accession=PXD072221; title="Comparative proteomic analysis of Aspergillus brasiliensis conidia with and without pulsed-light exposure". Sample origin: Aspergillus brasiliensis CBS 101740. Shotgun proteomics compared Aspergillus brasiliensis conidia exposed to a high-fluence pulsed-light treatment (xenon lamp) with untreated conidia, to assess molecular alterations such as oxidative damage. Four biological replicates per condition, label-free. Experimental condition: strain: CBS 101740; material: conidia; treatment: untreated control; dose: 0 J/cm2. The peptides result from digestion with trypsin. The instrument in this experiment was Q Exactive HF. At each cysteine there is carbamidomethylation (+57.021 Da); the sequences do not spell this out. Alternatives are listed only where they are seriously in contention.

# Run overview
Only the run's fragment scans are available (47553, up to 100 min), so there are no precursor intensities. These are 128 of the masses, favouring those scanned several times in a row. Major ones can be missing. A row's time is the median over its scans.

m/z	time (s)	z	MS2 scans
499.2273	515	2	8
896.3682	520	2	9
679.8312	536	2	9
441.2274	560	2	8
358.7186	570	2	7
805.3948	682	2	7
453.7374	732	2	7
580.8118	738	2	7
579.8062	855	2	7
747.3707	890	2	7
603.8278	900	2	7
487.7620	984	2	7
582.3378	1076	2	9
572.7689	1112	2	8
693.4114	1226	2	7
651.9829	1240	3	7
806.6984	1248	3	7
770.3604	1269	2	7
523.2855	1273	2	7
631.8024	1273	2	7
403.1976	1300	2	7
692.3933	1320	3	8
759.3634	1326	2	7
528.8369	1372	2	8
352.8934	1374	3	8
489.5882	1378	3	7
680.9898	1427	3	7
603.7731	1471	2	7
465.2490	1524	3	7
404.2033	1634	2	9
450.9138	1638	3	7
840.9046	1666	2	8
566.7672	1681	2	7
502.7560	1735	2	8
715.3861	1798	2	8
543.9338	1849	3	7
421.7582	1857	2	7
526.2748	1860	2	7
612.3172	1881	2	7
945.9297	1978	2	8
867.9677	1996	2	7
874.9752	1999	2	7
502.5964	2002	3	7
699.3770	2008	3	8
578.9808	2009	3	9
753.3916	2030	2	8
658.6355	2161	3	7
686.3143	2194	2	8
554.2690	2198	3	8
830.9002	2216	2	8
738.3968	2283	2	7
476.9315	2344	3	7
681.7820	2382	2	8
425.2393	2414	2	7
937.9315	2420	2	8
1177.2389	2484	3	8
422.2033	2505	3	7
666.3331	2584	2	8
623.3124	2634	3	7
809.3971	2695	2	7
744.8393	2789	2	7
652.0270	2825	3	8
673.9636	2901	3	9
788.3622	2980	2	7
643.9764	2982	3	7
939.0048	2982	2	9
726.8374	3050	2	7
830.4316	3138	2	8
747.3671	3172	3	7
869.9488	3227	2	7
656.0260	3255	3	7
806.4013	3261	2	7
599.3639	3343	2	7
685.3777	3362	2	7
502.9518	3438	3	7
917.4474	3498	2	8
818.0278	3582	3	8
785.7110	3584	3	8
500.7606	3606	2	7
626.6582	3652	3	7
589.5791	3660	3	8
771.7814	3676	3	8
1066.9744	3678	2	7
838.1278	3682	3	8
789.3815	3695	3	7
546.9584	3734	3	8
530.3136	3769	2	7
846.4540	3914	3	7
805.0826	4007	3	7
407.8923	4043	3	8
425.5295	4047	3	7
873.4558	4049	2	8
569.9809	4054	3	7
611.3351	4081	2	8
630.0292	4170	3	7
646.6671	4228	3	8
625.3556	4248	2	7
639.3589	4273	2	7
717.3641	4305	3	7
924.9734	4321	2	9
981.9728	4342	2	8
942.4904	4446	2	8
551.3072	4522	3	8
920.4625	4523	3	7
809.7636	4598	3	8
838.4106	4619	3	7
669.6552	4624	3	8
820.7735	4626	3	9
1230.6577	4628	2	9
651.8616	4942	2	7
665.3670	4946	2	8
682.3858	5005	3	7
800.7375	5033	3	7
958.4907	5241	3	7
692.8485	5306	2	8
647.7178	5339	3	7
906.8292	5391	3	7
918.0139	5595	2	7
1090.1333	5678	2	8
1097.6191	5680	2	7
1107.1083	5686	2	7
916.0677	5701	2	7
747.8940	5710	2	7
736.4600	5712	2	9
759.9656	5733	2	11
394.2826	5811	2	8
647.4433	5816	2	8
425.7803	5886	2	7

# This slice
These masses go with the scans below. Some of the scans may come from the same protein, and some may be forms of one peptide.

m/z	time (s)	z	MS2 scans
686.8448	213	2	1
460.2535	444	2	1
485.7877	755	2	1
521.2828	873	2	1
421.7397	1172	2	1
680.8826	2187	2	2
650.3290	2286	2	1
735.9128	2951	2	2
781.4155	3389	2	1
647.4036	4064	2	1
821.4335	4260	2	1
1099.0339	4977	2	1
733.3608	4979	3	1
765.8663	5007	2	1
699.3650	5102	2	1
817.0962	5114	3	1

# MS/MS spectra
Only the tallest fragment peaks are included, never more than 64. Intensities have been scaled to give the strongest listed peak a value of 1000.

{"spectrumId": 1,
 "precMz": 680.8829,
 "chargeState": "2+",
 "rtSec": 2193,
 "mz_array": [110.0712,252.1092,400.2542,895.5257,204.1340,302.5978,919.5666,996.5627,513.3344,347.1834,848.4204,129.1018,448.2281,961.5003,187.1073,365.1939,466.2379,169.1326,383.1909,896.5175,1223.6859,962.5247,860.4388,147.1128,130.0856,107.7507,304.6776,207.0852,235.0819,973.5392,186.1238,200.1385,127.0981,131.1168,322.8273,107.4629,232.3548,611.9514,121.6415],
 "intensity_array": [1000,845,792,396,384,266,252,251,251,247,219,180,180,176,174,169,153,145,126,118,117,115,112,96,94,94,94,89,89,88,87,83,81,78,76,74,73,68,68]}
Fragment matches: 110.0712 is Imm-H | 129.1018 is y1-H2O | 130.0856 is y1-NH3 | 147.1128 is y1 | 186.1238 is y2-H2O | 187.1073 is y2-NH3 | 204.1340 is y2 | 235.0819 is b2-NH3 | 252.1092 is b2 | 347.1834 is b3-H2O | 365.1939 is b3 | 383.1909 is int(PVAD) | 400.2542 is y4 | 448.2281 is b4-H2O | 466.2379 is b4 | 513.3344 is y5 | 848.4204 is b8 | 895.5257 is y9 | 961.5003 is b9 | 996.5627 is y10 | 1223.6859 is y12
Assignment: HNITPVADLPVGK [99%]
Source protein: Glucose-methanol-choline oxidoreductase N-terminal domain-containing protein (ASPBRDRAFT_134278, A0A1L9U9G4)

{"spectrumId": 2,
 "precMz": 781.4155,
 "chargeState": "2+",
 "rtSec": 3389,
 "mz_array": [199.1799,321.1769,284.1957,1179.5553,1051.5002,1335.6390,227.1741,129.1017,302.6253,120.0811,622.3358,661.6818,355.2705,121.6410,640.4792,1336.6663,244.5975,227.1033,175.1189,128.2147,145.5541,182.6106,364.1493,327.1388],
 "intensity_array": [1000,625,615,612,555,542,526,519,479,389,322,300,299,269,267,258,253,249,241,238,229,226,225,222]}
Fragment matches: 129.1017 is y1-H2O | 199.1799 is a2 | 227.1741 is b2 | 284.1957 is b3 | 321.1769 is y3 | 622.3358 is y6 | 1051.5002 is y9 | 1179.5553 is y10 | 1335.6390 is y12
Assignment: ILGVQDQWTTVSSK [90%]
Source protein: Uncharacterized protein (ASPBRDRAFT_516784, A0A1L9UPW9)

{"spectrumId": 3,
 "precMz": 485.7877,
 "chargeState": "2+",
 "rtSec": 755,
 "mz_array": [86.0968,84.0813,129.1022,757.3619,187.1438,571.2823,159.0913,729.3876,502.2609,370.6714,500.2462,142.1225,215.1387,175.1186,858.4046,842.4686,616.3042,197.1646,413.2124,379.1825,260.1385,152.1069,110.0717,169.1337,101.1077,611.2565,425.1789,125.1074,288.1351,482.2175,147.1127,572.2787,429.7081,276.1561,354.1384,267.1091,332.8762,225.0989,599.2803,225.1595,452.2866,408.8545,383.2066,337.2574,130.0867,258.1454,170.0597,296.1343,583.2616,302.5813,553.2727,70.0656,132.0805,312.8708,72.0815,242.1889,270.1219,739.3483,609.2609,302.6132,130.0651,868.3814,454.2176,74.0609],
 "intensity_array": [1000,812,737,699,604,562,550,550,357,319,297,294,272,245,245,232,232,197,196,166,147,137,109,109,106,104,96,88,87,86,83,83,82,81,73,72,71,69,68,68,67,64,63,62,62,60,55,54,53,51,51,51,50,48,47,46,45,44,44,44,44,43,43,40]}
Fragment matches: 70.0656 is Imm-P | 74.0609 is Imm-T | 84.0813 is Imm-K-NH3 | 86.0968 is Imm-L/I | 101.1077 is a1 | 175.1186 is y1 | 225.1595 is b2-NH3 | 242.1889 is b2 | 337.2574 is b3-H2O | 452.2866 is b4-NH3 | 502.2609 is y4 | 599.2803 is y5-NH3 | 616.3042 is y5 | 729.3876 is y6 | 842.4686 is y7
Assignment: KLLNPTER [99%]
Source protein: Glucose-methanol-choline oxidoreductase N-terminal domain-containing protein (ASPBRDRAFT_134278, A0A1L9U9G4)

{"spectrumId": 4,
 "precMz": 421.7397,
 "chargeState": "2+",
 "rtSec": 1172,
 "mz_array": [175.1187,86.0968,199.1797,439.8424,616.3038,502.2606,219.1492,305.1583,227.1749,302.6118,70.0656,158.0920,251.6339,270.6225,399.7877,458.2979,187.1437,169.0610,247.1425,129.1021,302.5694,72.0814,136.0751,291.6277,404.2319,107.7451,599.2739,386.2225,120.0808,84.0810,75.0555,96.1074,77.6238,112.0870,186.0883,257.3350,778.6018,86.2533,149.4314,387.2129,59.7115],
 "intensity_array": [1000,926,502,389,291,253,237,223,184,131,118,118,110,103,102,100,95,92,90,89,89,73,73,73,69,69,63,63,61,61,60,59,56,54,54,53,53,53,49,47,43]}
Fragment matches: 70.0656 is Imm-P | 86.0968 is Imm-L/I | 112.0870 is Imm-R-NH3 | 158.0920 is y1-NH3 | 175.1187 is y1 | 199.1797 is a2 | 227.1749 is b2 | 251.6339 is y4++ | 502.2606 is y4 | 599.2739 is y5-NH3 | 616.3038 is y5
Assignment: LLNPTER [40%]; other [60%]
Source protein: Glucose-methanol-choline oxidoreductase N-terminal domain-containing protein (ASPBRDRAFT_134278, A0A1L9U9G4), if the peptide is right

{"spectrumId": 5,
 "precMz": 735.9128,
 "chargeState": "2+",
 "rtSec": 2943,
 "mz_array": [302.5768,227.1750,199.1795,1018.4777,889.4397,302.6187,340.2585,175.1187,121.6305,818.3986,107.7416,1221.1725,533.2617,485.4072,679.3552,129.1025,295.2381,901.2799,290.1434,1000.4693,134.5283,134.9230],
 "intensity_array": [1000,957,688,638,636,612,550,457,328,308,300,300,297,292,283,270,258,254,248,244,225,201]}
Fragment matches: 175.1187 is y1 | 199.1795 is a2 | 227.1750 is b2 | 290.1434 is y2 | 340.2585 is b3 | 533.2617 is y4 | 818.3986 is y7 | 889.4397 is y8 | 1000.4693 is y9-H2O | 1018.4777 is y9
Assignment: ILLIEAGIDKDDR [99%]
Source protein: Glucose-methanol-choline oxidoreductase N-terminal domain-containing protein (ASPBRDRAFT_134278, A0A1L9U9G4)

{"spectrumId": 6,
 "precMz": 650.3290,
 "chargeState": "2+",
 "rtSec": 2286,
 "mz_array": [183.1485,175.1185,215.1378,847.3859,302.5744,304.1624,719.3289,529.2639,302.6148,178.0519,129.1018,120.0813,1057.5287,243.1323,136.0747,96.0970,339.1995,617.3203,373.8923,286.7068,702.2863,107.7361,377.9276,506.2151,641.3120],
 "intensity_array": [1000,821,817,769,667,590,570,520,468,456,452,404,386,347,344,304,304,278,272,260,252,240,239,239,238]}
Fragment matches: 175.1185 is y1 | 215.1378 is a2 | 243.1323 is b2 | 304.1624 is y2 | 339.1995 is int(PIQ) | 506.2151 is y4 | 529.2639 is y9++ | 719.3289 is y6 | 847.3859 is y7 | 1057.5287 is y9
Assignment: ELPIQNVSDER [99%]
Source protein: FAD-binding PCMH-type domain-containing protein (ASPBRDRAFT_46593, A0A1L9U9V7)

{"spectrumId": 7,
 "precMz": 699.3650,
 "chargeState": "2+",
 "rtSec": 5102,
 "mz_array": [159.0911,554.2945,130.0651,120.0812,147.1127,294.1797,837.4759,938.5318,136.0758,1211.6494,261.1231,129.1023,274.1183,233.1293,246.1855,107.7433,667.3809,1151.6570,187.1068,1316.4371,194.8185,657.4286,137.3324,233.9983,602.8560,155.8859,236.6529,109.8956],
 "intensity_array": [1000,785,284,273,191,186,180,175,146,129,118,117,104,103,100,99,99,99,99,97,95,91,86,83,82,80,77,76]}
Fragment matches: 120.0812 is Imm-F | 129.1023 is y1-H2O | 136.0758 is Imm-Y | 147.1127 is y1 | 159.0911 is Imm-W | 233.1293 is int(PY-CO) | 261.1231 is int(PY) | 274.1183 is b2 | 294.1797 is y2 | 554.2945 is y4 | 667.3809 is y5 | 837.4759 is y7 | 938.5318 is y8 | 1211.6494 is y10
Assignment: WSWTGLLPYFK [99%]
Source protein: Glucose-methanol-choline oxidoreductase N-terminal domain-containing protein (ASPBRDRAFT_134278, A0A1L9U9G4)

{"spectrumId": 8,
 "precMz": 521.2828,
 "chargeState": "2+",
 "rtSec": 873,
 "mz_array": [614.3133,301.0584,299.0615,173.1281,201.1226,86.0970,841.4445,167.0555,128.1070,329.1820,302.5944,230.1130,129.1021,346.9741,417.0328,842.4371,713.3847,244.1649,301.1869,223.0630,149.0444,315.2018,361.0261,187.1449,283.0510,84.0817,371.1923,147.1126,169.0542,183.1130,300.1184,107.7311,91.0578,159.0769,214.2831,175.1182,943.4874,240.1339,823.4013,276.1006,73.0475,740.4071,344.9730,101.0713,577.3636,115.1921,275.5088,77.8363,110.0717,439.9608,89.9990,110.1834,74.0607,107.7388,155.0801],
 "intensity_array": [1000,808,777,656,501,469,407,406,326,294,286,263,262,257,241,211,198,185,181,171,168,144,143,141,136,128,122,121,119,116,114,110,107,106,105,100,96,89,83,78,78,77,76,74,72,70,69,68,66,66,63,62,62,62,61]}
Fragment matches: 74.0607 is Imm-T | 84.0817 is Imm-K-NH3 | 129.1021 is y1-H2O | 147.1126 is y1 | 173.1281 is a2 | 183.1130 is b2-H2O | 201.1226 is b2 | 230.1130 is int(TGA) | 240.1339 is b3-H2O | 244.1649 is y2 | 300.1184 is int(PSD) | 301.1869 is a4 | 315.2018 is y3 | 329.1820 is b4 | 614.3133 is y6 | 713.3847 is y7 | 841.4445 is y9
Assignment: VTGAVPSDAPK [99%]
Source protein: Uncharacterized protein (ASPBRDRAFT_516784, A0A1L9UPW9)

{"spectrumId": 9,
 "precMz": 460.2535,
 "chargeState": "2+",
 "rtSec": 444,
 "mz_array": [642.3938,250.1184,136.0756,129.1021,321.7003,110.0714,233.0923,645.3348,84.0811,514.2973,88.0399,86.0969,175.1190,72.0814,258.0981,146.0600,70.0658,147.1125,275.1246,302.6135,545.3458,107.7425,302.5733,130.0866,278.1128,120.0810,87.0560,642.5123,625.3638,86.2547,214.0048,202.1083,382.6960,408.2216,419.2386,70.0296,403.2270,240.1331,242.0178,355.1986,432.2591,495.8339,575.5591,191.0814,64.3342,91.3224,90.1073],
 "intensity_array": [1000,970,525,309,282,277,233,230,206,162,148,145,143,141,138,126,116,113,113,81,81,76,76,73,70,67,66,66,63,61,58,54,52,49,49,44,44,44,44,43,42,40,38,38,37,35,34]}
Fragment matches: 70.0658 is Imm-P | 84.0811 is Imm-K-NH3 | 86.0969 is Imm-L/I | 87.0560 is a1 | 129.1021 is y1-H2O | 130.0866 is y1-NH3 | 136.0756 is Imm-Y | 147.1125 is y1 | 250.1184 is a2 | 278.1128 is b2 | 321.7003 is y5++ | 403.2270 is y6++ | 432.2591 is y3 | 545.3458 is y4 | 625.3638 is y5-NH3 | 642.3938 is y5
Assignment: NYPLREK [80%]; other [20%]
Source protein: Glucose-methanol-choline oxidoreductase N-terminal domain-containing protein (ASPBRDRAFT_134278, A0A1L9U9G4), if the peptide is right

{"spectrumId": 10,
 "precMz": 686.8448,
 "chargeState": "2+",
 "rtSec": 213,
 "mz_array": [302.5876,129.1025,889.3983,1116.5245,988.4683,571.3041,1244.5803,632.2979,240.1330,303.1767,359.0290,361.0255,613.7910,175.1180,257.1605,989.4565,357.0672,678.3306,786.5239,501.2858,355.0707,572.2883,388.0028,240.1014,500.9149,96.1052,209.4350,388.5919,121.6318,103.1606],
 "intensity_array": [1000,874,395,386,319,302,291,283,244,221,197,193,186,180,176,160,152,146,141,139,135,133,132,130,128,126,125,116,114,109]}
Fragment matches: 175.1180 is y1 | 240.1330 is b2-NH3 | 257.1605 is b2 | 303.1767 is y2 | 613.7910 is y10-H2O++ | 632.2979 is y5 | 678.3306 is p-NH3++ | 889.3983 is y7 | 988.4683 is y8 | 1116.5245 is y9 | 1244.5803 is y10
Assignment: KQQVQEAEEQR [99%]
Source protein: Uncharacterized protein (ASPBRDRAFT_516784, A0A1L9UPW9)

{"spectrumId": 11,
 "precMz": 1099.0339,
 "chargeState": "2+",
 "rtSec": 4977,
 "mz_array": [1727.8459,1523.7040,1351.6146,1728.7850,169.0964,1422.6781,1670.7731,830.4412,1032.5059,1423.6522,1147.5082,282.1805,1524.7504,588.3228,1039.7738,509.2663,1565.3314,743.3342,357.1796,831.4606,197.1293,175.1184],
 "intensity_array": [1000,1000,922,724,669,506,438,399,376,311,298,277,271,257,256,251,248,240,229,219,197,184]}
Fragment matches: 169.0964 is int(PA) | 175.1184 is y1 | 282.1805 is int(PAL) | 357.1796 is b4 | 509.2663 is b6-H2O | 588.3228 is y4 | 830.4412 is y6 | 1032.5059 is y8 | 1351.6146 is y11 | 1523.7040 is y13 | 1670.7731 is y14
Assignment: TSPALGFTAGFDSDLEWNLR [90%]
Source protein: Glucose-methanol-choline oxidoreductase N-terminal domain-containing protein (ASPBRDRAFT_134278, A0A1L9U9G4)

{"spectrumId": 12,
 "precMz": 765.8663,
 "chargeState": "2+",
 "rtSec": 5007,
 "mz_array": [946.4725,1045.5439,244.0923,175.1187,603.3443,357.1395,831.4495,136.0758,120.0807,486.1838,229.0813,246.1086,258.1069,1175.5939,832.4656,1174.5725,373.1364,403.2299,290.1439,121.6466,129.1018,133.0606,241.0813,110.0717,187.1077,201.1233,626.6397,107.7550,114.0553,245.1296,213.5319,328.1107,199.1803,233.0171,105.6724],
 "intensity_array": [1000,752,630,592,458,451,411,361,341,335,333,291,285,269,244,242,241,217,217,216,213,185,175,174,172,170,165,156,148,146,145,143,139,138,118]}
Fragment matches: 114.0553 is b1 | 175.1187 is y1 | 201.1233 is int(SI) | 229.0813 is b2 | 244.0923 is int(DQ) | 258.1069 is int(QE) | 290.1439 is y2 | 357.1395 is b3 | 373.1364 is int(DQE) | 403.2299 is y3 | 486.1838 is b4 | 603.3443 is y5 | 831.4495 is y7 | 946.4725 is y8 | 1045.5439 is y9 | 1174.5725 is y10
Assignment: [+42.0106]-ADQEVDLDSIIDR [99%]
Source protein: Serine/threonine-protein phosphatase (ASPBRDRAFT_473297, A0A1L9UTG7)

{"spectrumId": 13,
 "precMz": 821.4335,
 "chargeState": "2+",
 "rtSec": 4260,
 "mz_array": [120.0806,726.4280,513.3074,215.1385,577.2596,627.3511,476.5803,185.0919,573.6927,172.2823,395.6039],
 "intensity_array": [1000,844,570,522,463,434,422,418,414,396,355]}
Fragment matches: 120.0806 is Imm-F | 215.1385 is a2 | 513.3074 is y4 | 627.3511 is y5 | 726.4280 is y6
Assignment: EIPDSFNLVNPQLR [60%]; other [40%]
Source protein: Laccase (ASPBRDRAFT_133036, A0A1L9UA12), if the peptide is right

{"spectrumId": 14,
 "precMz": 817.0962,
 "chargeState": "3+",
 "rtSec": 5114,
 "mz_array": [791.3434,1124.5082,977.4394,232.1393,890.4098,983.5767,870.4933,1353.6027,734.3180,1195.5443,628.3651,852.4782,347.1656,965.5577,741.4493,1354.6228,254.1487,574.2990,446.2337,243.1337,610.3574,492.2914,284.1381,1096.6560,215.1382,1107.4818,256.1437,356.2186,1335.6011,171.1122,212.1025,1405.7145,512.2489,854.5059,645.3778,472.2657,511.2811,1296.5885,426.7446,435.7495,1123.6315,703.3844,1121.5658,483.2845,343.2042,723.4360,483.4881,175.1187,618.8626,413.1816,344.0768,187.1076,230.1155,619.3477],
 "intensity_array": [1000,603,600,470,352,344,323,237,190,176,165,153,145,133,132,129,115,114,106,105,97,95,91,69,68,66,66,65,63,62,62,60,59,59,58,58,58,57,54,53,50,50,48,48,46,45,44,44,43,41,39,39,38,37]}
Fragment matches: 171.1122 is int(LG) | 175.1187 is y1 | 187.1076 is int(SV) | 215.1382 is a2 | 232.1393 is y2 | 243.1337 is b2 | 256.1437 is b5-H2O++ | 347.1656 is y3 | 356.2186 is int(LEI) | 426.7446 is b8-H2O++ | 435.7495 is b8++ | 446.2337 is y4 | 483.2845 is b9-H2O++ | 492.2914 is b9++ | 511.2811 is b5-H2O | 574.2990 is y5 | 610.3574 is b6-H2O | 618.8626 is b12-H2O++ | 619.3477 is b12-NH3++ | 628.3651 is b6 | 723.4360 is b7-H2O | 734.3180 is y6 | 741.4493 is b7 | 791.3434 is y7 | 852.4782 is b8-H2O | 870.4933 is b8 | 890.4098 is y8 | 965.5577 is b9-H2O | 977.4394 is y9 | 983.5767 is b9 | 1096.6560 is b10 | 1107.4818 is y10-NH3 | 1124.5082 is y10 | 1195.5443 is y11 | 1296.5885 is y12 | 1335.6011 is y13-H2O | 1353.6027 is y13
Assignment: ELKGTVLEILGTAFSVGCQVDGR [99%]
Source protein: 60S ribosomal protein L12 (ASPBRDRAFT_27974, A0A1L9UTF8)

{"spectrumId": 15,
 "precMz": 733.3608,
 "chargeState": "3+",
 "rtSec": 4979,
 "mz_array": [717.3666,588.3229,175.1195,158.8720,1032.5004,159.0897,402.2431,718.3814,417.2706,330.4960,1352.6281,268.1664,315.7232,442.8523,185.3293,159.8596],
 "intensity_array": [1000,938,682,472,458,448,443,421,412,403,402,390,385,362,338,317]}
Fragment matches: 159.0897 is Imm-W | 175.1195 is y1 | 402.2431 is y3 | 588.3229 is y4 | 717.3666 is y5 | 1032.5004 is y8
Assignment: TSPALGFTAGFDSDLEWNLR via the M+1 peak [90%]
Source protein: Glucose-methanol-choline oxidoreductase N-terminal domain-containing protein (ASPBRDRAFT_134278, A0A1L9U9G4)

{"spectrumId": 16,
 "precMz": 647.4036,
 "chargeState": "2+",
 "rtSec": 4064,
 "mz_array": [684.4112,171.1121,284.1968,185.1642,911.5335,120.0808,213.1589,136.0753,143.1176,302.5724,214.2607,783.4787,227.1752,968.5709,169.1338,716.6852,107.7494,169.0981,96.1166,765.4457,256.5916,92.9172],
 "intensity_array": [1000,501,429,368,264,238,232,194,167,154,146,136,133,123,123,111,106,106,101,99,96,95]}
Fragment matches: 143.1176 is a2 | 171.1121 is b2 | 185.1642 is int(VL-CO) | 213.1589 is int(VL) | 284.1968 is b3 | 684.4112 is y6 | 783.4787 is y7 | 911.5335 is y9
Assignment: AVLVGAVPPLMVK [90%]
Source protein: AB hydrolase-1 domain-containing protein (ASPBRDRAFT_49006, A0A1L9U3X5)

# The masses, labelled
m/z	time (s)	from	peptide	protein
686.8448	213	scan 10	KQQVQEAEEQR	Uncharacterized protein (A0A1L9UPW9)
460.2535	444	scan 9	NYPLREK (uncertain)	Glucose-methanol-choline oxidoreductase N-terminal domain-containing protein (A0A1L9U9G4), if the peptide is right
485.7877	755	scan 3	KLLNPTER	Glucose-methanol-choline oxidoreductase N-terminal domain-containing protein (A0A1L9U9G4)
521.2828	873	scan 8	VTGAVPSDAPK	Uncharacterized protein (A0A1L9UPW9)
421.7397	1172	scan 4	LLNPTER (only a guess)	Glucose-methanol-choline oxidoreductase N-terminal domain-containing protein (A0A1L9U9G4), if the peptide is right
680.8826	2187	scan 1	HNITPVADLPVGK	Glucose-methanol-choline oxidoreductase N-terminal domain-containing protein (A0A1L9U9G4)
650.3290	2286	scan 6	ELPIQNVSDER	FAD-binding PCMH-type domain-containing protein (A0A1L9U9V7)
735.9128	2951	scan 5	ILLIEAGIDKDDR	Glucose-methanol-choline oxidoreductase N-terminal domain-containing protein (A0A1L9U9G4)
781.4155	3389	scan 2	ILGVQDQWTTVSSK	Uncharacterized protein (A0A1L9UPW9)
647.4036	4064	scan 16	AVLVGAVPPLMVK	AB hydrolase-1 domain-containing protein (A0A1L9U3X5)
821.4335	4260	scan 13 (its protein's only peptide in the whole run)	EIPDSFNLVNPQLR (uncertain)	Laccase (A0A1L9UA12), if the peptide is right (rests on one peptide)
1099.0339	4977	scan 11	TSPALGFTAGFDSDLEWNLR	Glucose-methanol-choline oxidoreductase N-terminal domain-containing protein (A0A1L9U9G4)
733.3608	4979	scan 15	TSPALGFTAGFDSDLEWNLR via the M+1 peak	Glucose-methanol-choline oxidoreductase N-terminal domain-containing protein (A0A1L9U9G4)
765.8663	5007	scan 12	[+42.0106]-ADQEVDLDSIIDR	Serine/threonine-protein phosphatase (A0A1L9UTG7)
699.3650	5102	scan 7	WSWTGLLPYFK	Glucose-methanol-choline oxidoreductase N-terminal domain-containing protein (A0A1L9U9G4)
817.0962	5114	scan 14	ELKGTVLEILGTAFSVGCQVDGR	60S ribosomal protein L12 (A0A1L9UTF8)

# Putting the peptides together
- Scans 1, 3, 5, 7, 11 and 15: 5 peptides of Glucose-methanol-choline oxidoreductase N-terminal domain-containing protein (ASPBRDRAFT_134278, A0A1L9U9G4). These scans cover residues 36-68, 120-130, 295-307 and 364-371 of its 560 residues. Scans 4 and 9 may belong here too.
- Scans 2, 8 and 10: 3 peptides of Uncharacterized protein (ASPBRDRAFT_516784, A0A1L9UPW9). These scans cover residues 189-199, 225-235 and 321-334 of its 396 residues.